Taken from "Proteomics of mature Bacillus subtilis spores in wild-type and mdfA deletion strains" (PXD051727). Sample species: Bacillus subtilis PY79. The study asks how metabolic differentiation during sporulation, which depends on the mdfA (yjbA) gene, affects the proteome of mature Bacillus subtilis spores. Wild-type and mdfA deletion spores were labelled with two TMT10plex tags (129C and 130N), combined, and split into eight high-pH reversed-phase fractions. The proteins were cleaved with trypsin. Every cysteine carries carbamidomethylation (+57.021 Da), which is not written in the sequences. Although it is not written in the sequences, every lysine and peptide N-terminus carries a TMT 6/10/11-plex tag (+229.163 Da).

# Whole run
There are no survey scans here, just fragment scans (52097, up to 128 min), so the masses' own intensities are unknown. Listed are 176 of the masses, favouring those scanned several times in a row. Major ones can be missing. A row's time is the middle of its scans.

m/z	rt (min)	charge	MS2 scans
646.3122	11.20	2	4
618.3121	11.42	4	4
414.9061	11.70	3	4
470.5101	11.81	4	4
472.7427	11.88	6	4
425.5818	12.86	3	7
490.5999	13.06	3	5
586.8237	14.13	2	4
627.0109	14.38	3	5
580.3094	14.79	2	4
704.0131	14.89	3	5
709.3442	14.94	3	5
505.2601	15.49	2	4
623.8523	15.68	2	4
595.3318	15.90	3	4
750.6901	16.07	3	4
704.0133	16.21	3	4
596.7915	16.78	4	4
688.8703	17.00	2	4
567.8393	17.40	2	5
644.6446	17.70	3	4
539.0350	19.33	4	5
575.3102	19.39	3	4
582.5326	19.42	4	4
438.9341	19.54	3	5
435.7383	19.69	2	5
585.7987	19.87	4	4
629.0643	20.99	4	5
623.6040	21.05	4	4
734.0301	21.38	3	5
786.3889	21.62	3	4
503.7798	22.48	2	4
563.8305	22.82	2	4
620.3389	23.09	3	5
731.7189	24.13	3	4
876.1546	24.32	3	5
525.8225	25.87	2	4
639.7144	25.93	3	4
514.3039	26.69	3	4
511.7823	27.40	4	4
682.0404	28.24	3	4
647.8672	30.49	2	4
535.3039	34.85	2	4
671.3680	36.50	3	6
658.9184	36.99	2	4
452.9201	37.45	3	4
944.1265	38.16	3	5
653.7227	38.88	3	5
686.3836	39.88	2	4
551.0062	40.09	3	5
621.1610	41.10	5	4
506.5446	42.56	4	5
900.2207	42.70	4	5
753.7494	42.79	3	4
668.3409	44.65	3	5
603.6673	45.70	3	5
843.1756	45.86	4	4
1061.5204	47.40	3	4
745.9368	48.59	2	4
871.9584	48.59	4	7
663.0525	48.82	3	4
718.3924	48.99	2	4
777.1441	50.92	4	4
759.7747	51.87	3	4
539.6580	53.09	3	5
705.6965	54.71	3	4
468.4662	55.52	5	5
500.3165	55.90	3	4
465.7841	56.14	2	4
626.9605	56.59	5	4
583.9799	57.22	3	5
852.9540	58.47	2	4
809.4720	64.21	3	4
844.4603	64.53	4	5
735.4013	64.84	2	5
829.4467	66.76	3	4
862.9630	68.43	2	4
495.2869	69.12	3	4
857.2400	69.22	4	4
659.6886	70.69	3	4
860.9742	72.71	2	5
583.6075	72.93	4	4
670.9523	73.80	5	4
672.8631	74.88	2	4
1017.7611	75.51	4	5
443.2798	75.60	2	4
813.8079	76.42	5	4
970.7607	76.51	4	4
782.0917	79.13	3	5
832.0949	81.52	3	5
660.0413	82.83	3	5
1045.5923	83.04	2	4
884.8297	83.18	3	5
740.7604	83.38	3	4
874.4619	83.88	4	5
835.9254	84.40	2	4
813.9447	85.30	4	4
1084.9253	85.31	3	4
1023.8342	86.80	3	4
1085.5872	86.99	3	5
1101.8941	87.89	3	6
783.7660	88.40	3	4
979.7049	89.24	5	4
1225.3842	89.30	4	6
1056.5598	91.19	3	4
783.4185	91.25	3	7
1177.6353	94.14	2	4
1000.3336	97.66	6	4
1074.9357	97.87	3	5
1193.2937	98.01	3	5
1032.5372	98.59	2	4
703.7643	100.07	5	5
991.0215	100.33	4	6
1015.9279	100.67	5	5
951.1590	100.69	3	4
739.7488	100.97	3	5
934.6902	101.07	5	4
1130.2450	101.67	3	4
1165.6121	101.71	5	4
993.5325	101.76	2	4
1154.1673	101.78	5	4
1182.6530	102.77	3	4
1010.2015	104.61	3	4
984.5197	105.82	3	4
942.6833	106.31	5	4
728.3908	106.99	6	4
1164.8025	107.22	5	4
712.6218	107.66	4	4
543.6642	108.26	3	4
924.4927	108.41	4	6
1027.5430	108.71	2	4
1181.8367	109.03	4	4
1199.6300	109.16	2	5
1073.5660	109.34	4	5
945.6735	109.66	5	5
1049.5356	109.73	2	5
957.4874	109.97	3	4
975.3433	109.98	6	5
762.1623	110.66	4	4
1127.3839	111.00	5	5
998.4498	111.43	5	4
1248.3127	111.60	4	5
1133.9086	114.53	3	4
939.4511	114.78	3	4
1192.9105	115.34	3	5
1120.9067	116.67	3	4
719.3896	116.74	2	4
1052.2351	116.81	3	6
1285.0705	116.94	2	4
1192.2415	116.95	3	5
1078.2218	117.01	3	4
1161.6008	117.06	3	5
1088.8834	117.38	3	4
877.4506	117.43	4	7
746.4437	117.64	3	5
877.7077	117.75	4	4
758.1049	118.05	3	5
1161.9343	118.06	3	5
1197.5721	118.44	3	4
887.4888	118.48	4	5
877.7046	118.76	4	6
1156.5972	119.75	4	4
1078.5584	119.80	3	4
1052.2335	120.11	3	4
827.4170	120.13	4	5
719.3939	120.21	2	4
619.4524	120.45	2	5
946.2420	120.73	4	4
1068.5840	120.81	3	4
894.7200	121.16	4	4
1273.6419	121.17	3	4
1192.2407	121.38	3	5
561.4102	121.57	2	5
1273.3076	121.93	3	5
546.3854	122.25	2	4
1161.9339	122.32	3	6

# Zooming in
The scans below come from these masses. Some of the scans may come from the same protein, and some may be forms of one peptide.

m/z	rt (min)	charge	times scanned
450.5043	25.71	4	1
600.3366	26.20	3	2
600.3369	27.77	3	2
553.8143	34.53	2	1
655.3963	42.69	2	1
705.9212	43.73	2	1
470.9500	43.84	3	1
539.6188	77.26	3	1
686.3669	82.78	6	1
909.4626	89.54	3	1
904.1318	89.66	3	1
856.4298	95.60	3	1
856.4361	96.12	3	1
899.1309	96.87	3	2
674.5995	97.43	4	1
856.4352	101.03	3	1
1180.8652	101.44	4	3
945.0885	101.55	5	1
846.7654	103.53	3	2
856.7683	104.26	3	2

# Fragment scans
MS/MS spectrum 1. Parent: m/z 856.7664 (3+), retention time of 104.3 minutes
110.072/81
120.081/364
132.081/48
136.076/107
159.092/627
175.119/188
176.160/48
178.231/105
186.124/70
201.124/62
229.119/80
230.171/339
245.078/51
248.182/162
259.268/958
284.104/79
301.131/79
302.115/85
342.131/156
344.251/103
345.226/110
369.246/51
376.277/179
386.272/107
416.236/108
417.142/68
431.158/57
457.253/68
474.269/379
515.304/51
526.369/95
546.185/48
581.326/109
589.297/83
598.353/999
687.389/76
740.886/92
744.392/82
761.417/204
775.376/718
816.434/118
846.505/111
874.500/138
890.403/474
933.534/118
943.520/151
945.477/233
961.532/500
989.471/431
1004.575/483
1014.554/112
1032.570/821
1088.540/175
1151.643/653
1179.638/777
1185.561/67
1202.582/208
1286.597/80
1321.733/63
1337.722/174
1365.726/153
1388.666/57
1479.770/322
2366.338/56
Interpreted peaks:
- y1 +R, 175.119
- y3 +VA, 345.226
- y4 +E, 474.269
- y5 +D, 589.297
- y6 +W, 775.376
- y7 +N[+0.9840], 890.403
- y8 +V, 989.471
- y9 +V, 1088.540
- y10 +N, 1202.582
- y11 +W, 1388.666
- b1 +R, 386.272
- b3 +PD, 598.353
- b4 +Y, 761.417
- b5 +I, 874.500
- b6 +S, 961.532
- b7 +A, 1032.570
- b8 +F, 1179.638
- b9 +W, 1365.726
- b10 +N, 1479.770
- y10-NH3, 1185.561
- b3-NH3, 581.326
- b4-NH3, 744.392
- b6-H2O, 943.520
- b7-H2O, 1014.554
- a5, 846.505
- a6, 933.534
- a7, 1004.575
- a8, 1151.643
- a9, 1337.722
- int. IS, 201.124
- int. EV, 229.119
- int. DE, 245.078
- int. WN, 301.131
- int. N[+0.9840]W, 302.115
- int. N[+0.9840]WD, 417.142
- int. WDE, 431.158
- int. N[+0.9840]WDE, 546.185
- immonium F, 120.081
- immonium Y, 136.076
- immonium W, 159.092
- whole tag, 230.171
Ranking:
- RPDYISAFWNVVN[+0.9840]WDEVAR with an M+1 precursor | 90%

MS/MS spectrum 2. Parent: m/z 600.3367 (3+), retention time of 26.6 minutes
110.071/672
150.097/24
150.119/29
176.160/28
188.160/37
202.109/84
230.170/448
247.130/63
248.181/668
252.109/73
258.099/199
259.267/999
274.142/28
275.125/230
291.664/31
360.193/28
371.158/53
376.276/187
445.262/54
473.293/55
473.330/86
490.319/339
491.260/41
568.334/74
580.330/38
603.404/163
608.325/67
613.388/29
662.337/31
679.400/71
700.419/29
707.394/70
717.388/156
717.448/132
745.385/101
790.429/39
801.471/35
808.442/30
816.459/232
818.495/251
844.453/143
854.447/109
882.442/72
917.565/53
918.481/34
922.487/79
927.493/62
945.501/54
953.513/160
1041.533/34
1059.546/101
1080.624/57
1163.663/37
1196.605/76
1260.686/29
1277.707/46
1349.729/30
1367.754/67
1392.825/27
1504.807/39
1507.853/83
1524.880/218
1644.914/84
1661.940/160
Interpreted peaks:
- y1 +K, 376.276
- y2 +N, 490.319
- y3 +L, 603.404
- y4 +N, 717.448
- y5 +T, 818.495
- y6 +V, 917.565
- y7 +Y, 1080.624
- b4 2+, 360.193
- b5 +Y, 882.442
- b6 2+ +V, 491.260
- b8 +TN, 1196.605
- y2-NH3, 473.293
- y4-NH3, 700.419
- y5-NH3, 801.471
- y8-H2O, 1163.663
- y9-H2O, 1277.707
- a5, 854.447
- immonium H, 110.071
- whole tag, 230.170
Ranking:
- HHNTYVTNLNK | 99%

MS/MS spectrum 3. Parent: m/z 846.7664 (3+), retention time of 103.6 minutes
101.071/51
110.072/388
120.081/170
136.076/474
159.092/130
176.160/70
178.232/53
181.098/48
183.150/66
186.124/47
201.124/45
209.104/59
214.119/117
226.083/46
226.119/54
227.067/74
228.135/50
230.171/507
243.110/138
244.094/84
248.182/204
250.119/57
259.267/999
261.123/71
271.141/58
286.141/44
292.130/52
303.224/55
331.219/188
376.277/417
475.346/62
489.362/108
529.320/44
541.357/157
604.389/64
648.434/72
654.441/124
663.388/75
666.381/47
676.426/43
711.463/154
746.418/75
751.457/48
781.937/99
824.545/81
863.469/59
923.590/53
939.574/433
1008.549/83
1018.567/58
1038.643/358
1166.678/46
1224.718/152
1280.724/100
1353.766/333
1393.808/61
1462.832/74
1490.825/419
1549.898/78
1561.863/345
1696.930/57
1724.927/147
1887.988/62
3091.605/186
Interpreted peaks:
- y2 +QN, 261.123
- b1 +T, 331.219
- b3 +PI, 541.357
- b4 +L, 654.441
- b5 +G, 711.463
- b6 +L, 824.545
- b7 +D, 939.574
- b8 +V, 1038.643
- b9 +W, 1224.718
- b10 +E, 1353.766
- b11 +H, 1490.825
- b12 +A, 1561.863
- b13 +Y, 1724.927
- b14 +Y, 1887.988
- y2-H2O, 243.110
- y2-NH3, 244.094
- a1, 303.224
- a11, 1462.832
- a13, 1696.930
- int. HA, 209.104
- int. LN, 228.135
- int. GLD, 286.141
- int. YQ, 292.130
- immonium Q, 101.071
- immonium H, 110.072
- immonium Y, 136.076
- immonium W, 159.092
- whole tag, 230.171
Ranking:
- TPILGLDVWEHAYYLNYQN | 99%

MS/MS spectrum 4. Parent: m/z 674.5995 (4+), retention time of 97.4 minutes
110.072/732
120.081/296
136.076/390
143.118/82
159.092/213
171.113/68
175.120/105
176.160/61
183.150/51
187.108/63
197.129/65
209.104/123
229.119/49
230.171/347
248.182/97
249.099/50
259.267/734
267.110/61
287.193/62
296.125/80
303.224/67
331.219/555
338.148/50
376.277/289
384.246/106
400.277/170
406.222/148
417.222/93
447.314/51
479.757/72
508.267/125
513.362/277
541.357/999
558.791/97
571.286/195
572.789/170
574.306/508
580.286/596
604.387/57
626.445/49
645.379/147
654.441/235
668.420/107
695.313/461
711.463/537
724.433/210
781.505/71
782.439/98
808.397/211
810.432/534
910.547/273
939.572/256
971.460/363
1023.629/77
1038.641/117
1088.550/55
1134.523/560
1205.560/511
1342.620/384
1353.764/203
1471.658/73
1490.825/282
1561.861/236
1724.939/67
Compared with scan 3, the neutral mass is about 157.09 Da heavier. Shared peaks include scan 3's b4, b5, b7, b8, b10, b11, b12 and b13.
Interpreted peaks:
- y1 +R, 175.120
- y3 +QN, 417.222
- y4 +Y, 580.286
- y5 +N[+0.9840], 695.313
- y6 +L, 808.397
- y7 +Y, 971.460
- y8 +Y, 1134.523
- y9 +A, 1205.560
- y10 +H, 1342.620
- y11 +E, 1471.658
- b1 +T, 331.219
- b3 +PI, 541.357
- b4 +L, 654.441
- b5 +G, 711.463
- b7 +LD, 939.572
- b8 +V, 1038.641
- b10 +WE, 1353.764
- b11 +H, 1490.825
- b12 +A, 1561.861
- b13 +Y, 1724.939
- a1, 303.224
- a2, 400.277
- a3, 513.362
- a4, 626.445
- int. LG-CO, 143.118
- int. LG, 171.113
- int. HA, 209.104
- int. LD, 229.119
- int. EH-H2O, 249.099
- int. EH, 267.110
- int. EHA, 338.148
- immonium H, 110.072
- immonium Y, 136.076
- immonium W, 159.092
- whole tag, 230.171
Ranking:
- TPILGLDVWEHAYYLN[+0.9840]YQNR | 99%

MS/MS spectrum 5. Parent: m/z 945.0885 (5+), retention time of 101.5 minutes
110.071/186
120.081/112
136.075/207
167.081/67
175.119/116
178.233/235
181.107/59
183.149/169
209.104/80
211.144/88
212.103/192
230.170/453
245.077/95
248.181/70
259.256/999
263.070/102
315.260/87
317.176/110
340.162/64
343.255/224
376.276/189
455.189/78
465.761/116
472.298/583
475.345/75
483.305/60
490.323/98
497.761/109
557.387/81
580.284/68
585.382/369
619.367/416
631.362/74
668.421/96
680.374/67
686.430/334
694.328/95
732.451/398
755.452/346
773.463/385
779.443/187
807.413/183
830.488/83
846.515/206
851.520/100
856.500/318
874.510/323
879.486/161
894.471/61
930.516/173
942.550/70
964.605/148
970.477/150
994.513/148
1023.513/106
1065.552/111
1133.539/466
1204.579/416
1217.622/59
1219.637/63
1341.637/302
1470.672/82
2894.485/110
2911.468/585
Interpreted peaks:
- y1 +R, 175.119
- y4 +YQN, 580.284
- y5 +N, 694.328
- y6 +L, 807.413
- y7 +Y, 970.477
- y8 +Y, 1133.539
- y9 +A, 1204.579
- y10 +H, 1341.637
- y11 +E, 1470.672
- b1 +L, 343.255
- b2 +E, 472.298
- b3 +I, 585.382
- b4 +T, 686.430
- b5 +S, 773.463
- b6 +T, 874.510
- b4-H2O, 668.421
- b5-H2O, 755.452
- b6-H2O, 856.500
- b19-NH3 2+, 1219.637
- a1, 315.260
- a3, 557.387
- a6, 846.515
- int. HA-CO, 181.107
- int. PL-CO, 183.149
- int. HA, 209.104
- int. PL, 211.144
- int. SEGK, 631.362
- immonium H, 110.071
- immonium Y, 136.075
- whole tag, 230.170
Ranking:
- LEITSTPN[+0.9840]QDSPLSEGKTPILGLDVWEHAYYLNYQNR | 45%
- LEITSTPNQDSPLSEGKTPILGLDVWEHAYYLNYQNR with an M+1 precursor | 30%
- LEITSTPNQ[+0.9840]DSPLSEGKTPILGLDVWEHAYYLNYQNR | 15%

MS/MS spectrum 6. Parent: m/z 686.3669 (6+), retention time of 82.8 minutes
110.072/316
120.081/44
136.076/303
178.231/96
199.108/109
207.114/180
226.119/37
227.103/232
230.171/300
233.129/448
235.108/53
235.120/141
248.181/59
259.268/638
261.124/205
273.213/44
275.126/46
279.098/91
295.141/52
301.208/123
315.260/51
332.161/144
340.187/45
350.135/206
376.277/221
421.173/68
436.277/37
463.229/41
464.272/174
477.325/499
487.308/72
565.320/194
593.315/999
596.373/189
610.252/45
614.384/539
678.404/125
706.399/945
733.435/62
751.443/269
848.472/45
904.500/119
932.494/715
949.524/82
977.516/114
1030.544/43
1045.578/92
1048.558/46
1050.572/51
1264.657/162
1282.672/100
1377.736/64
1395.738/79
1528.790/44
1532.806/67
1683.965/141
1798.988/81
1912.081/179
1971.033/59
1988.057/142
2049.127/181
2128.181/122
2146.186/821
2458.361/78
Interpreted peaks:
- y1 +K, 376.277
- y2 +T, 477.325
- y3 +H, 614.384
- y4 +H, 751.443
- y10, 1683.965
- y11 +D, 1798.988
- y12 +I, 1912.081
- y13 +H, 2049.127
- y14 +P, 2146.186
- b1 +A, 301.208
- b2 +Y, 464.272
- b3 +E, 593.315
- b4 +L, 706.399
- b6 +PE, 932.494
- b7 +L, 1045.578
- y3-H2O, 596.373
- y4-H2O, 733.435
- y14-H2O, 2128.181
- y20-H2O 2+, 1395.738
- a1, 273.213
- a2, 436.277
- a3, 565.320
- a4, 678.404
- a6, 904.500
- int. PE-CO, 199.108
- int. YA-CO, 207.114
- int. PE, 227.103
- int. PY-CO, 233.129
- int. YA, 235.108
- int. PH, 235.120
- int. PY, 261.124
- int. HH, 275.126
- int. YD, 279.098
- int. PYA, 332.161
- int. ELP, 340.187
- int. AYD, 350.135
- int. AYDA, 421.173
- int. PHID, 463.229
- int. KE, 487.308
- int. PYAYD, 610.252
- immonium H, 110.072
- immonium Y, 136.076
- whole tag, 230.171
Ranking:
- AYELPELPYAYDALEPHIDKETMTIHHTK | 99%

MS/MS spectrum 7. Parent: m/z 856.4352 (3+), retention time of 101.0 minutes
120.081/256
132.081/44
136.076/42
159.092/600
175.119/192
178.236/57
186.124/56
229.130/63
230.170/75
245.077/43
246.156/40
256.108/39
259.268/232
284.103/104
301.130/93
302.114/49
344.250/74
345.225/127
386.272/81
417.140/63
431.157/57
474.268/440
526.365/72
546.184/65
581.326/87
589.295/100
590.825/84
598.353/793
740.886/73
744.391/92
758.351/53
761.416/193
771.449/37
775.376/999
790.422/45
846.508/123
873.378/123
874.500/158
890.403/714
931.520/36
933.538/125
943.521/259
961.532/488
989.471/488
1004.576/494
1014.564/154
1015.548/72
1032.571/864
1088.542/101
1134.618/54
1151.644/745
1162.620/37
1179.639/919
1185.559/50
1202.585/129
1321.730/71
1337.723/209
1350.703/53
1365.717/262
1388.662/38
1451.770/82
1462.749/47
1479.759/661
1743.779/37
Interpreted peaks:
- y1 +R, 175.119
- y2 +A, 246.156
- y3 +V, 345.225
- y4 +E, 474.268
- y5 +D, 589.295
- y6 +W, 775.376
- y7 +N[+0.9840], 890.403
- y8 +V, 989.471
- y9 +V, 1088.542
- y10 +N, 1202.585
- y11 +W, 1388.662
- b1 +R, 386.272
- b3 +PD, 598.353
- b4 +Y, 761.416
- b5 +I, 874.500
- b6 +S, 961.532
- b7 +A, 1032.571
- b8 +F, 1179.639
- b9 +W, 1365.717
- b10 +N, 1479.759
- y2-NH3, 229.130
- y6-NH3, 758.351
- y7-NH3, 873.378
- y10-NH3, 1185.559
- b3-NH3, 581.326
- b4-NH3, 744.391
- b6-H2O, 943.521
- b7-H2O, 1014.564
- b7-NH3, 1015.548
- b8-NH3, 1162.620
- a5, 846.508
- a6, 933.538
- a7, 1004.576
- a8, 1151.644
- a9, 1337.723
- a10, 1451.770
- int. DE, 245.077
- int. WN, 301.130
- int. N[+0.9840]W, 302.114
- int. N[+0.9840]WD, 417.140
- int. WDE, 431.157
- int. N[+0.9840]WDE, 546.184
- immonium F, 120.081
- immonium Y, 136.076
- immonium W, 159.092
- whole tag, 230.170
Ranking:
- RPDYISAFWNVVN[+0.9840]WDEVAR | 99%

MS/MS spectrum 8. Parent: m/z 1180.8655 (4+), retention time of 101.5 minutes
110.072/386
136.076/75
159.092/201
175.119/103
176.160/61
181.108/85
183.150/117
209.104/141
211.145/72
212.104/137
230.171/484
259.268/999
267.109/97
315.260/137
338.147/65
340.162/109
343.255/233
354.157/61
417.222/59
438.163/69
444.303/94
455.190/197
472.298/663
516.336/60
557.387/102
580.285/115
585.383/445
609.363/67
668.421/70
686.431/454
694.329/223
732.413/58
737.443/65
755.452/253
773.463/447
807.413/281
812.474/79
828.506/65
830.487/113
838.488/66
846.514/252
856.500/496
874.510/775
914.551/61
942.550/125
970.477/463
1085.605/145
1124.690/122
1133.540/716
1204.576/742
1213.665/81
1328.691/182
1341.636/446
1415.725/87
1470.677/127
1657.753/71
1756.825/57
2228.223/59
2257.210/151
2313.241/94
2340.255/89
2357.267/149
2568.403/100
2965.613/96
Against scan 4, this peptide measures about 2025.06 Da heavier. Recurring here: that scan's y1, y3 and y4.
Interpreted peaks:
- y1 +R, 175.119
- y3 +QN, 417.222
- y4 +Y, 580.285
- y5 +N, 694.329
- y6 +L, 807.413
- y7 +Y, 970.477
- y8 +Y, 1133.540
- y9 +A, 1204.576
- y10 +H, 1341.636
- y11 +E, 1470.677
- b1 +L, 343.255
- b2 +E, 472.298
- b3 +I, 585.383
- b4 +T, 686.431
- b5 +S, 773.463
- b6 +T, 874.510
- b8 +PN, 1085.605
- b9 +Q, 1213.665
- b10 +D, 1328.691
- b11 +S, 1415.725
- b18, 2357.267
- b24, 2965.613
- b4-H2O, 668.421
- b5-H2O, 755.452
- b6-H2O, 856.500
- b18-NH3, 2340.255
- a1, 315.260
- a2, 444.303
- a3, 557.387
- a6, 846.514
- int. HA-CO, 181.108
- int. PL-CO, 183.150
- int. HA, 209.104
- int. PL, 211.145
- int. PN, 212.104
- int. EH, 267.109
- int. EHA, 338.147
- int. PNQ, 340.162
- int. PNQD, 455.190
- int. GKT, 516.336
- int. PILGLD, 609.363
- immonium H, 110.072
- immonium Y, 136.076
- immonium W, 159.092
- whole tag, 230.171
Ranking:
- LEITSTPNQDSPLSEGKTPILGLDVWEHAYYLNYQNR | 99%

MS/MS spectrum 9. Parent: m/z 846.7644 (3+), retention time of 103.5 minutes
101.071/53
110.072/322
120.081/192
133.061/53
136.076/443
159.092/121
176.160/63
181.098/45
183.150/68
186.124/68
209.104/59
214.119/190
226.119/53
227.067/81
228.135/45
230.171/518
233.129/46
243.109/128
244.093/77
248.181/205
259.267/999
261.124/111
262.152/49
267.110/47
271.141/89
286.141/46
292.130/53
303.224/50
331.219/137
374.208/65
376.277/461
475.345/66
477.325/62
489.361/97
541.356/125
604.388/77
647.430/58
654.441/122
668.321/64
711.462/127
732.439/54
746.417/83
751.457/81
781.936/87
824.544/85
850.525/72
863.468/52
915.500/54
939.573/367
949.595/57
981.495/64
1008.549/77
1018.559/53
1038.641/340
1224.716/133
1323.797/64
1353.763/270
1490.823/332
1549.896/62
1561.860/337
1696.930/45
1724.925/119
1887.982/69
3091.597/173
The same precursor as scan 3 and at about the same time. Recurring here: scan 3's b7, b8, b9, b10, b11, b12, b13 and b14.
Interpreted peaks:
- y1 +N, 133.061
- b1 +T, 331.219
- b3 +PI, 541.356
- b4 +L, 654.441
- b5 +G, 711.462
- b6 +L, 824.544
- b7 +D, 939.573
- b8 +V, 1038.641
- b9 +W, 1224.716
- b10 +E, 1353.763
- b11 +H, 1490.823
- b12 +A, 1561.860
- b13 +Y, 1724.925
- b14 +Y, 1887.982
- y2-H2O, 243.109
- y2-NH3, 244.093
- a1, 303.224
- a13, 1696.930
- int. HA, 209.104
- int. LN, 228.135
- int. EH, 267.110
- int. GLD, 286.141
- int. YQ, 292.130
- immonium Q, 101.071
- immonium H, 110.072
- immonium Y, 136.076
- immonium W, 159.092
- whole tag, 230.171
Ranking:
- TPILGLDVWEHAYYLNYQN | 99%

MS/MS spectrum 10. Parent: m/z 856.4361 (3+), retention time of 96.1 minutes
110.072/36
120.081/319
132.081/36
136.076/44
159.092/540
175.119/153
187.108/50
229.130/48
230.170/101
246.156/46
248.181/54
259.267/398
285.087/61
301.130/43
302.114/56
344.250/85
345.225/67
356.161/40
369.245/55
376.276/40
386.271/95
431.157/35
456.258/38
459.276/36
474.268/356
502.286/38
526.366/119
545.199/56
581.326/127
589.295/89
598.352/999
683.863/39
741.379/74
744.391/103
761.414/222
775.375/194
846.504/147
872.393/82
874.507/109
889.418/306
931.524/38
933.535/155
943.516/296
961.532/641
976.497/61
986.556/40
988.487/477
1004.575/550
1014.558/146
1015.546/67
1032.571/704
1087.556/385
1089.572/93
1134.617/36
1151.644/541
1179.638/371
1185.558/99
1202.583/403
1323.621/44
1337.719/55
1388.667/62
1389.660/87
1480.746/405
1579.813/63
Same precursor as scan 7, but 5 min earlier. A modification may sit on another residue here, which would move the fragments between the two sites. The peaks in common include scan 7's y1, y2, y3, y4, y5, y6, y10 and y11.
Interpreted peaks:
- y1 +R, 175.119
- y2 +A, 246.156
- y3 +V, 345.225
- y4 +E, 474.268
- y5 +D, 589.295
- y6 +W, 775.375
- y7 +N, 889.418
- y8 +V, 988.487
- y9 +V, 1087.556
- y10 +N[+0.9840], 1202.583
- y11 +W, 1388.667
- b1 +R, 386.271
- b3 +PD, 598.352
- b4 +Y, 761.414
- b5 +I, 874.507
- b6 +S, 961.532
- b7 +A, 1032.571
- b8 +F, 1179.638
- b10 +WN[+0.9840], 1480.746
- b11 +V, 1579.813
- y2-NH3, 229.130
- y4-H2O, 456.258
- y7-NH3, 872.393
- y10-NH3, 1185.558
- b3-NH3, 581.326
- b4-NH3, 744.391
- b6-H2O, 943.516
- b7-H2O, 1014.558
- b7-NH3, 1015.546
- a5, 846.504
- a6, 933.535
- a7, 1004.575
- a8, 1151.644
- int. NW, 301.130
- int. WN[+0.9840], 302.114
- int. WDE, 431.157
- int. NWDE, 545.199
- immonium F, 120.081
- immonium Y, 136.076
- immonium W, 159.092
- whole tag, 230.170
- y11 13C, 1389.660
Ranking:
- RPDYISAFWN[+0.9840]VVNWDEVAR | 99%

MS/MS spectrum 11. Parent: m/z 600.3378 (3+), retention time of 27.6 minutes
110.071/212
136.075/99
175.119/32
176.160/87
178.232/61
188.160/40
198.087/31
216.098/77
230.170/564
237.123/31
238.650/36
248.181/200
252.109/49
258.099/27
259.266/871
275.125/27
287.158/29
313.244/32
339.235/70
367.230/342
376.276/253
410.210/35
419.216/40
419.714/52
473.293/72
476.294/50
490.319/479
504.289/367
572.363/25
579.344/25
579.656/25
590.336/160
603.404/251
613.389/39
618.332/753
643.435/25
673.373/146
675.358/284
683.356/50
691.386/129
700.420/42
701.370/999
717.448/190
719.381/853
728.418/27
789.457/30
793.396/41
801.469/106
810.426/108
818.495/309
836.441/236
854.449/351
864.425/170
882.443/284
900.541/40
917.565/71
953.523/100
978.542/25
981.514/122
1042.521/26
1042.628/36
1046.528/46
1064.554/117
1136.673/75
Same precursor as scan 2. Recurring here: scan 2's b5, y1, y2, y3, y4, y5 and y6.
Interpreted peaks:
- y1 +K, 376.276
- y2 +N, 490.319
- y3 +L, 603.404
- y4 +N, 717.448
- y5 +T, 818.495
- y6 +V, 917.565
- b1 +H, 367.230
- b2 +H, 504.289
- b3 +N, 618.332
- b4 +T, 719.381
- b5 +Y, 882.443
- b6 +V, 981.514
- y2-NH3, 473.293
- y4-NH3, 700.420
- y5-NH3, 801.469
- y6-NH3, 900.541
- b4-H2O, 701.370
- b5-H2O, 864.425
- b7-H2O, 1064.554
- a1, 339.235
- a2, 476.294
- a3, 590.336
- a4, 691.386
- a5, 854.449
- a6, 953.523
- int. NT-H2O, 198.087
- int. NT, 216.098
- int. HN, 252.109
- immonium H, 110.071
- immonium Y, 136.075
- whole tag, 230.170
Ranking:
- HHNTYVTNLNK | 99%

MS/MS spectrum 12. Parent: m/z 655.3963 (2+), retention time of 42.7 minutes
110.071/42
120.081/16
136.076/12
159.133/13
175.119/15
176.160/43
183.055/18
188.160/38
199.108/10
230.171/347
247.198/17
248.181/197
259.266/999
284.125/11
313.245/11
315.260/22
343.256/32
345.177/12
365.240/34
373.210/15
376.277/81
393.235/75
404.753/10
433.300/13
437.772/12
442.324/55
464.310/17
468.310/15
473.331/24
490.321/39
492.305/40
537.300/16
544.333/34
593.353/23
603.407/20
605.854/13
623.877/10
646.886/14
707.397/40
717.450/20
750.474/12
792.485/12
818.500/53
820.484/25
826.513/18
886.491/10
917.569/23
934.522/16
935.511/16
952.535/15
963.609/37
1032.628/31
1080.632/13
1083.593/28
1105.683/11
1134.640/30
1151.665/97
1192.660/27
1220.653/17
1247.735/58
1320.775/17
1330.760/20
Against scan 2, this peptide measures about 489.21 Da lighter. Recurring here: scan 2's y1, y2, y3, y4, y5 and y6. Shifted by that mass: scan 2's b5 to 393.235 (b1 here), b8 to 707.397 (b4 here).
Interpreted peaks:
- y1 +K, 376.277
- y2 +N, 490.321
- y3 +L, 603.407
- y4 +N, 717.450
- y5 +T, 818.500
- y6 +V, 917.569
- b1 +Y, 393.235
- b2 +V, 492.305
- b3 +T, 593.353
- b4 +N, 707.397
- b5 +L, 820.484
- b6 +N, 934.522
- a1, 365.240
- a2, 464.310
- a5, 792.485
- precursor-NH3 2+, 646.886
- immonium Y, 136.076
- whole tag, 230.171
Ranking:
- YVTNLNK | 99%

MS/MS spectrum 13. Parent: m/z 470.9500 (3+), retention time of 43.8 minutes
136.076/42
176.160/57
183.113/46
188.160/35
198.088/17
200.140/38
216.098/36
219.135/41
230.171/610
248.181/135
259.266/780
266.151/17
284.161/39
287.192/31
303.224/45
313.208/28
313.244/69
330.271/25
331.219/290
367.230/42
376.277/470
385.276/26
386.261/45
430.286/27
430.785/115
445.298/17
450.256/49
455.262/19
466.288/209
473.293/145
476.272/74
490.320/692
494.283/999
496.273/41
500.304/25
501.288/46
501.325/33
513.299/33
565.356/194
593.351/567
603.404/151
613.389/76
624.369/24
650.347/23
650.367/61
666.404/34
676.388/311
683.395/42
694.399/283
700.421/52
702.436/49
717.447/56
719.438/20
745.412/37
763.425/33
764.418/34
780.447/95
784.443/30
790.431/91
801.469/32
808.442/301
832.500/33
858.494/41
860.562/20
Compared with scan 12, the neutral mass is about 101.05 Da heavier. Recurring here: scan 12's y1, y2, y3 and y4. Moved by the same mass: that scan's b1 to 494.283 (b2 here), b2 to 593.351 (b3 here), b3 to 694.399 (b4 here), b4 to 808.442 (b5 here).
Interpreted peaks:
- y1 +K, 376.277
- y2 +N, 490.320
- y3 +L, 603.404
- y4 +N, 717.447
- b1 +T, 331.219
- b2 +Y, 494.283
- b3 +V, 593.351
- b4 +T, 694.399
- b5 +N, 808.442
- y2-NH3, 473.293
- y4-NH3, 700.421
- y5-NH3, 801.469
- b2-H2O, 476.272
- b4-H2O, 676.388
- b5-H2O, 790.431
- a1, 303.224
- a2, 466.288
- a3, 565.356
- a4, 666.404
- a5, 780.447
- int. TN-H2O, 198.088
- int. TN, 216.098
- immonium Y, 136.076
- whole tag, 230.171
Ranking:
- TYVTNLNK | 99%

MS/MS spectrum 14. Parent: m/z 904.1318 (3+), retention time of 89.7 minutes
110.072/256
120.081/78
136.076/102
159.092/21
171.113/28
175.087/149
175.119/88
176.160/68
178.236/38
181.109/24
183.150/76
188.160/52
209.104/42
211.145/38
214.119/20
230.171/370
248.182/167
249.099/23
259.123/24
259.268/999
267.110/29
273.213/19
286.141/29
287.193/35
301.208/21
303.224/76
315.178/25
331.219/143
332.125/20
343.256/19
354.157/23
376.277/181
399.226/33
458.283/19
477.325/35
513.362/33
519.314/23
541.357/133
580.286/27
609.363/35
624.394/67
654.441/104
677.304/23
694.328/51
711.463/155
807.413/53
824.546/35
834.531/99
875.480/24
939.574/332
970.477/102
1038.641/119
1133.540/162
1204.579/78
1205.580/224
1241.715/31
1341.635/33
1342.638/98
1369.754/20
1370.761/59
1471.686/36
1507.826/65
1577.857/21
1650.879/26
Against scan 4, this peptide measures about 15.00 Da heavier. The peaks in common include that scan's b1, b3, b4, b5, b7, b8, y1 and y4.
Interpreted peaks:
- y1 +R, 175.119
- y4 +YQN, 580.286
- y5 +N, 694.328
- y6 +L, 807.413
- y7 +Y, 970.477
- y8 +Y, 1133.540
- y9 +A, 1204.579
- y10 +H, 1341.635
- b1 +T, 331.219
- b3 +PI, 541.357
- b4 +L, 654.441
- b5 +G, 711.463
- b6 +L, 824.546
- b7 +D, 939.574
- b8 +V, 1038.641
- b10 +W[+15.9949]E, 1369.754
- b12 +HA, 1577.857
- y5-NH3, 677.304
- a1, 303.224
- a3, 513.362
- int. GLD, 286.141
- int. LGLD, 399.226
- int. PILGLD, 609.363
- immonium H, 110.072
- immonium Y, 136.076
- immonium W, 159.092
- whole tag, 230.171
Ranking:
- TPILGLDVW[+15.9949]EHAYYLNYQNR | 75%

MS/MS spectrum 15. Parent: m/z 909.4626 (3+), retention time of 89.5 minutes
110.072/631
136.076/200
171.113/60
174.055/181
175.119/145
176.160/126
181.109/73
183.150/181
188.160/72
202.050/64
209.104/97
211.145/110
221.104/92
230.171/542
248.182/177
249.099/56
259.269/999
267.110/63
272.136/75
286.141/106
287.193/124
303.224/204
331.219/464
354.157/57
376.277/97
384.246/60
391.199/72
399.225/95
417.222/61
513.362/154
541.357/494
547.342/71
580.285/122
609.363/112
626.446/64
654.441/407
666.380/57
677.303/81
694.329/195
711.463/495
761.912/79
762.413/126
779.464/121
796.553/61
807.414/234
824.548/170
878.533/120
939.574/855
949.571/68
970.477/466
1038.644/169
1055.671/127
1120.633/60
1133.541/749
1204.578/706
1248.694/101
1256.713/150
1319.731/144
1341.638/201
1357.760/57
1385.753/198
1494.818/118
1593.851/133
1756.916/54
Relative to scan 4, this peptide measures about 31.00 Da heavier. Shared peaks include that scan's b3, b4, b5, b7, b8, y1, y3 and y4.
Interpreted peaks:
- y1 +R, 175.119
- y3 +QN, 417.222
- y4 +Y, 580.285
- y5 +N, 694.329
- y6 +L, 807.414
- y7 +Y, 970.477
- y8 +Y, 1133.541
- y9 +A, 1204.578
- y10 +H, 1341.638
- b1 +T, 331.219
- b3 +PI, 541.357
- b4 +L, 654.441
- b5 +G, 711.463
- b6 +L, 824.548
- b7 +D, 939.574
- b8 +V, 1038.644
- b9 +W[+31.9898], 1256.713
- b10 +E, 1385.753
- b11 2+ +H, 761.912
- b12 +A, 1593.851
- b13 +Y, 1756.916
- y2-NH3, 272.136
- y5-NH3, 677.303
- a1, 303.224
- a3, 513.362
- a4, 626.446
- a6, 796.553
- a10, 1357.760
- int. LG, 171.113
- int. HA-CO, 181.109
- int. PI-CO, 183.150
- int. HA, 209.104
- int. PI, 211.145
- int. EH-H2O, 249.099
- int. EH, 267.110
- int. GLD, 286.141
- int. YLN, 391.199
- int. LGLD, 399.225
- int. PILGLD, 609.363
- immonium H, 110.072
- immonium Y, 136.076
- whole tag, 230.171
- b11 2+ 13C, 762.413
Ranking:
- TPILGLDVW[+31.9898]EHAYYLNYQNR | 90%

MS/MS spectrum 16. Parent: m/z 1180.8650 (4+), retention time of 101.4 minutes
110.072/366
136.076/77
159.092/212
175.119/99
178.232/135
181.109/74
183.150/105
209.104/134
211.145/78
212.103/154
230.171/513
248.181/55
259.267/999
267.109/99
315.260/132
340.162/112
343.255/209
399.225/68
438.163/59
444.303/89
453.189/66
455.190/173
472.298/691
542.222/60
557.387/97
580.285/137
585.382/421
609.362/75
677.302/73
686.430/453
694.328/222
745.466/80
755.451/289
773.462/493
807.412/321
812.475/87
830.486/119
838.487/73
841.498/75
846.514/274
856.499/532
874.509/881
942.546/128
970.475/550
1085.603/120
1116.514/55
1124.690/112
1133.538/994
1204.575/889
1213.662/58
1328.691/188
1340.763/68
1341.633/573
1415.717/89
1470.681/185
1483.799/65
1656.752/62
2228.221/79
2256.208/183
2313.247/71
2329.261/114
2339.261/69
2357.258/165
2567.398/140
The same precursor as scan 8 and at about the same time. The peaks in common include that scan's y4, y5, y6, y7, y8, y9, y10 and y11.
Interpreted peaks:
- y1 +R, 175.119
- y4 +YQN, 580.285
- y5 +N, 694.328
- y6 +L, 807.412
- y7 +Y, 970.475
- y8 +Y, 1133.538
- y9 +A, 1204.575
- y10 +H, 1341.633
- y11 +E, 1470.681
- y12 +W, 1656.752
- b1 +L, 343.255
- b2 +E, 472.298
- b3 +I, 585.382
- b4 +T, 686.430
- b5 +S, 773.462
- b6 +T, 874.509
- b8 +PN, 1085.603
- b9 +Q, 1213.662
- b10 +D, 1328.691
- b11 +S, 1415.717
- b17, 2256.208
- b18 +T, 2357.258
- b20 +PI, 2567.398
- y5-NH3, 677.302
- y8-NH3, 1116.514
- b5-H2O, 755.451
- b6-H2O, 856.499
- b18-H2O, 2339.261
- a1, 315.260
- a2, 444.303
- a3, 557.387
- a5, 745.466
- a6, 846.514
- a17, 2228.221
- a18, 2329.261
- int. HA-CO, 181.109
- int. PL-CO, 183.150
- int. HA, 209.104
- int. PL, 211.145
- int. PN, 212.103
- int. EH, 267.109
- int. PNQ, 340.162
- int. LGLD, 399.225
- int. WEH, 453.189
- int. PNQD, 455.190
- int. PNQDS, 542.222
- int. PILGLD, 609.362
- int. PLSEGK, 841.498
- immonium H, 110.072
- immonium Y, 136.076
- immonium W, 159.092
- whole tag, 230.171
Ranking:
- LEITSTPNQDSPLSEGKTPILGLDVWEHAYYLNYQNR | 99%

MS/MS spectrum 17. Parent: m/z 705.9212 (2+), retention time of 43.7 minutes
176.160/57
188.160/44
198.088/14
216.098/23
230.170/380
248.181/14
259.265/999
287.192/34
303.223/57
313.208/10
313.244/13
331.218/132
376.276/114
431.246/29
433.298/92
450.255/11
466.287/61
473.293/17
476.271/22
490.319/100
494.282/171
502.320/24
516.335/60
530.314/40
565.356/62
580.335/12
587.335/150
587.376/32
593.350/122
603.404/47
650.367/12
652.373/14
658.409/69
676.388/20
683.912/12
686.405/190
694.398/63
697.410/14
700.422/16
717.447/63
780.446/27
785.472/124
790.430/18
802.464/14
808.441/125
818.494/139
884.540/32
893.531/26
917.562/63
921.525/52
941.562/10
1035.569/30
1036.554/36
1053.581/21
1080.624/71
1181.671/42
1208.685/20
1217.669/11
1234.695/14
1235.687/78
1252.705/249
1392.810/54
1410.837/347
Same neutral mass as scan 13, in a different charge state and at about the same time. The peaks in common include scan 13's b2, b3, b4, b5, y1, y2, y3 and y4.
Interpreted peaks:
- y1 +K, 376.276
- y2 +N, 490.319
- y3 +L, 603.404
- y4 +N, 717.447
- y5 +T, 818.494
- y6 +V, 917.562
- y7 +Y, 1080.624
- b1 +T, 331.218
- b2 +Y, 494.282
- b3 +V, 593.350
- b4 +T, 694.398
- b5 +N, 808.441
- b6 +L, 921.525
- b7 +N, 1035.569
- y2-NH3, 473.293
- y4-NH3, 700.422
- b2-H2O, 476.271
- b4-H2O, 676.388
- b5-H2O, 790.430
- a1, 303.223
- a2, 466.287
- a3, 565.356
- a5, 780.446
- a6, 893.531
- precursor-NH3 2+, 697.410
- precursor, 1410.837
- whole tag, 230.170
Ranking:
- TYVTNLNK | 99%

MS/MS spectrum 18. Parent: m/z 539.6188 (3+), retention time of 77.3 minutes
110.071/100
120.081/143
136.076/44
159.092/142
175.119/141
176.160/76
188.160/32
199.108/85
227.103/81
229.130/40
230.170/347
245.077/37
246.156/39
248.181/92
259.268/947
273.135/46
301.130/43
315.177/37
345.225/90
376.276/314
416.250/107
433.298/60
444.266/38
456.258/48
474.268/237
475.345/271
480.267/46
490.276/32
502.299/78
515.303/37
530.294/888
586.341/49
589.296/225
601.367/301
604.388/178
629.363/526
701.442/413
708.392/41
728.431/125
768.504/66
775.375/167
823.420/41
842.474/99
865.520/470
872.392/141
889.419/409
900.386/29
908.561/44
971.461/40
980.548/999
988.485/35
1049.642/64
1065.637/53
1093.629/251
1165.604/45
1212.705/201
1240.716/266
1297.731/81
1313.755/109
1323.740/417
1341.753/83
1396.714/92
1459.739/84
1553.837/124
Compared with scan 7, this peptide measures about 950.45 Da lighter. The peaks in common include that scan's y1, y2, y3, y4, y5 and y6.
Interpreted peaks:
- y1 +R, 175.119
- y2 +A, 246.156
- y3 +V, 345.225
- y4 +E, 474.268
- y5 +D, 589.296
- y6 +W, 775.375
- y7 +N, 889.419
- y8 +V, 988.485
- b1 +W, 416.250
- b2 +N, 530.294
- b3 +V, 629.363
- b4 +V, 728.431
- b5 +N, 842.474
- y2-NH3, 229.130
- y4-H2O, 456.258
- y7-NH3, 872.392
- y8-NH3, 971.461
- a2, 502.299
- a3, 601.367
- immonium W, 159.092
- whole tag, 230.170
Ranking:
- WNVVNWDEVAR | 99%

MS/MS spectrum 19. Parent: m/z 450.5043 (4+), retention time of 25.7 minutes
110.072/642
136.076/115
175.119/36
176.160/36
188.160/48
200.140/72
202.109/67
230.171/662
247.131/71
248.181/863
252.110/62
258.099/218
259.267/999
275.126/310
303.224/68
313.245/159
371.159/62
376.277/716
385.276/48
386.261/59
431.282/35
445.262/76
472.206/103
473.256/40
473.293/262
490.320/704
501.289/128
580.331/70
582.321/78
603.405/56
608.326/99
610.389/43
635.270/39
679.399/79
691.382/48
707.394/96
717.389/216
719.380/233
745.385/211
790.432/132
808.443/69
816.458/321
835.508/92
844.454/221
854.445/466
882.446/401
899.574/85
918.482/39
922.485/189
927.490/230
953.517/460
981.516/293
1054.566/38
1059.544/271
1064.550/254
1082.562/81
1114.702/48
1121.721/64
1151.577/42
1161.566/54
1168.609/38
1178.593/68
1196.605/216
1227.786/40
Same neutral mass as scan 2, at another charge. Recurring here: that scan's b5, b8, y1, y2 and y3.
Interpreted peaks:
- y1 +K, 376.277
- y2 +N, 490.320
- y3 +L, 603.405
- b4, 719.380
- b5 +Y, 882.446
- b6 +V, 981.516
- b7 +T, 1082.562
- b8 +N, 1196.605
- y2-NH3, 473.293
- b7-H2O, 1064.550
- b8-H2O, 1178.593
- a4, 691.382
- a5, 854.445
- a6, 953.517
- a7, 1054.566
- a8, 1168.609
- immonium H, 110.072
- immonium Y, 136.076
- whole tag, 230.171
Ranking:
- HHNTYVTNLNK | 99%

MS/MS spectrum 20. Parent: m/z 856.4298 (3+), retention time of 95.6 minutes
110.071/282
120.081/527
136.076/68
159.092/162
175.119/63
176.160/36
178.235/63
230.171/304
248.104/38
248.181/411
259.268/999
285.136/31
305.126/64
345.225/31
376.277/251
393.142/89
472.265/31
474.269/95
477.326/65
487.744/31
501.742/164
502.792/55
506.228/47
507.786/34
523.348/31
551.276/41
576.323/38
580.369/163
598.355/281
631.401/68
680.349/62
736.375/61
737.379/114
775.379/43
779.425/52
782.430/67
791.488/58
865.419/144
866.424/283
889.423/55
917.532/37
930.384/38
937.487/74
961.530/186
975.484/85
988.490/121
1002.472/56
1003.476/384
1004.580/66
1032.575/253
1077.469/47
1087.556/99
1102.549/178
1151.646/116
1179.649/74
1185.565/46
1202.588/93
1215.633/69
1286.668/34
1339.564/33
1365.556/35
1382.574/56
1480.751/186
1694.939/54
The same precursor as scan 7, but 5 min earlier. A modification may sit on another residue here, which would move the fragments between the two sites. Shared peaks include that scan's b6, b7, b8, y1, y3, y4, y6 and y10.
Interpreted peaks:
- y1 +R, 175.119
- y3 +VA, 345.225
- y4 +E, 474.269
- y6 +WD, 775.379
- y7 +N, 889.423
- y8 +V, 988.490
- y9 +V, 1087.556
- y10 +N[+0.9840], 1202.588
- b3 +RPD, 598.355
- b6 +YIS, 961.530
- b7 +A, 1032.575
- b8 +F, 1179.649
- b10 +WN[+0.9840], 1480.751
- y10-NH3, 1185.565
- b6-H2O 2+, 472.265
- b7-H2O 2+, 507.786
- a7, 1004.580
- a8, 1151.646
- immonium F, 120.081
- immonium Y, 136.076
- immonium W, 159.092
- whole tag, 230.171
Ranking:
- RPDYISAFWN[+0.9840]VVNWDEVAR | 99%

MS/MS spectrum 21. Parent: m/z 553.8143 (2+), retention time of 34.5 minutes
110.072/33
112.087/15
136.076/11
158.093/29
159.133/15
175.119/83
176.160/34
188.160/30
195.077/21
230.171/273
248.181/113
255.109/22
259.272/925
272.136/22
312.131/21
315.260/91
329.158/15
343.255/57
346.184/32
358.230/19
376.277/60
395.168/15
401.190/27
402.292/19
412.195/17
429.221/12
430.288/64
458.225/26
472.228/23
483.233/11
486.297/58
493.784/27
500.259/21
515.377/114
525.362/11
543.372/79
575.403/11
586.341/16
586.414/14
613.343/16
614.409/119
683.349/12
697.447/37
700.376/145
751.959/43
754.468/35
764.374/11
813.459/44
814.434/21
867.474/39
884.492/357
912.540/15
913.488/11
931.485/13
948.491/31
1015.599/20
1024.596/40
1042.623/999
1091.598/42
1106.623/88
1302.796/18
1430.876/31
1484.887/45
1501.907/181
Interpreted peaks:
- y1 +R, 175.119
- y3 +GN, 346.184
- y7, 764.374
- b1 +I, 343.255
- b2 +S, 430.288
- b3 +I, 543.372
- b4 +A, 614.409
- y1-NH3, 158.093
- y2-NH3, 272.136
- y3-NH3, 329.158
- y4-CH4SO, 429.221
- y5-CH4SO, 500.259
- y6-CH4SO, 613.343
- y7-CH4SO, 700.376
- b3-H2O, 525.362
- b5-CH4SO, 697.447
- b6-CH4SO, 754.468
- a1, 315.260
- a2, 402.292
- a3, 515.377
- a4, 586.414
- precursor, 1106.623
- immonium R-NH3, 112.087
- whole tag, 230.171
Ranking:
- ISIAM[+15.9949]GNR | 99%

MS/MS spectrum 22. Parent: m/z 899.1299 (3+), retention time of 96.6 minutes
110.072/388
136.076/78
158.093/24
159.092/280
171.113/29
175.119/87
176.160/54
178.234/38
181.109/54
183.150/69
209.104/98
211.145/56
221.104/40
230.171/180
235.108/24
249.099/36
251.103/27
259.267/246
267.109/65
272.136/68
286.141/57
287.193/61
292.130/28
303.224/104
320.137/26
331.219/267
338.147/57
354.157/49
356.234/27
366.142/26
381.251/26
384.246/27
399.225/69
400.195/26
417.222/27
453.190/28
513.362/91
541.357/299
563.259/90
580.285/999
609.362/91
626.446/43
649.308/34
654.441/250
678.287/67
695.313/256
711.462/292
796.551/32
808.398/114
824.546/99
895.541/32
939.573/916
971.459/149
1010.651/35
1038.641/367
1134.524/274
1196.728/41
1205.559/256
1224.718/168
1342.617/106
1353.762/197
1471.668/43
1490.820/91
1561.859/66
The same neutral mass as scan 4, at another charge. Shared peaks include that scan's y4, y5, y6, y7, y8, y9, y10 and y11.
Interpreted peaks:
- y1 +R, 175.119
- y3 +QN, 417.222
- y4 +Y, 580.285
- y5 +N[+0.9840], 695.313
- y6 +L, 808.398
- y7 +Y, 971.459
- y8 +Y, 1134.524
- y9 +A, 1205.559
- y10 +H, 1342.617
- y11 +E, 1471.668
- b1 +T, 331.219
- b3 +PI, 541.357
- b4 +L, 654.441
- b5 +G, 711.462
- b6 +L, 824.546
- b7 +D, 939.573
- b8 +V, 1038.641
- b9 +W, 1224.718
- b10 +E, 1353.762
- b11 +H, 1490.820
- b12 +A, 1561.859
- y1-NH3, 158.093
- y2-NH3, 272.136
- y3-NH3, 400.195
- y4-NH3, 563.259
- y5-NH3, 678.287
- a1, 303.224
- a3, 513.362
- a4, 626.446
- a6, 796.551
- a8, 1010.651
- a9, 1196.728
- int. LG, 171.113
- int. HA-CO, 181.109
- int. PI-CO, 183.150
- int. HA, 209.104
- int. PI, 211.145
- int. AY, 235.108
- int. EH-H2O, 249.099
- int. EH, 267.109
- int. GLD, 286.141
- int. YQ, 292.130
- int. EHA-H2O, 320.137
- int. EHA, 338.147
- int. PILG, 381.251
- int. LGLD, 399.225
- int. WEH, 453.190
- int. PILGLD, 609.362
- immonium H, 110.072
- immonium Y, 136.076
- immonium W, 159.092
- whole tag, 230.171
Ranking:
- TPILGLDVWEHAYYLN[+0.9840]YQNR | 99%

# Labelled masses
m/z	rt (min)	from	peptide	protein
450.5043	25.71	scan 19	HHNTYVTNLNK	sodA
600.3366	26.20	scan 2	HHNTYVTNLNK	sodA
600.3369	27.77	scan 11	HHNTYVTNLNK	sodA
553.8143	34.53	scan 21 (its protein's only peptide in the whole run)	ISIAM[+15.9949]GNR	ydfG (rests on one peptide)
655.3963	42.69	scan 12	YVTNLNK	sodA
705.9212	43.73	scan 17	TYVTNLNK	sodA
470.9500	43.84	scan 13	TYVTNLNK	sodA
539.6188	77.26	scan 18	WNVVNWDEVAR	sodA
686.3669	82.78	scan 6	AYELPELPYAYDALEPHIDKETMTIHHTK	sodA
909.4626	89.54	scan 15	TPILGLDVW[+31.9898]EHAYYLNYQNR	sodA
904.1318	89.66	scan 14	TPILGLDVW[+15.9949]EHAYYLNYQNR (uncertain)	sodA, if the peptide is right
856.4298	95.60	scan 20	RPDYISAFWN[+0.9840]VVNWDEVAR	sodA
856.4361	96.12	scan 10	RPDYISAFWN[+0.9840]VVNWDEVAR	sodA
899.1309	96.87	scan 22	TPILGLDVWEHAYYLN[+0.9840]YQNR	sodA
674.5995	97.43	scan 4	TPILGLDVWEHAYYLN[+0.9840]YQNR	sodA
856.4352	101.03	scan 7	RPDYISAFWNVVN[+0.9840]WDEVAR	sodA
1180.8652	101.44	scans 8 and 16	LEITSTPNQDSPLSEGKTPILGLDVWEHAYYLNYQNR	sodA
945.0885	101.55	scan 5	LEITSTPN[+0.9840]QDSPLSEGKTPILGLDVWEHAYYLNYQNR (uncertain)	sodA
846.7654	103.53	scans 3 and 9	TPILGLDVWEHAYYLNYQN	sodA
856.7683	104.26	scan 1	RPDYISAFWNVVN[+0.9840]WDEVAR with an M+1 precursor	sodA

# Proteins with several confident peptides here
- Scans 1, 2, 3, 4, 5, 6, 7, 8, 9, 10, 11, 12, 13, 15, 16, 17, 18, 19, 20 and 22: 9 peptides of Superoxide dismutase [Mn] (sodA, P54375). These scans cover residues 2-41 and 141-196 of its 202 residues. Scan 14 may belong here too.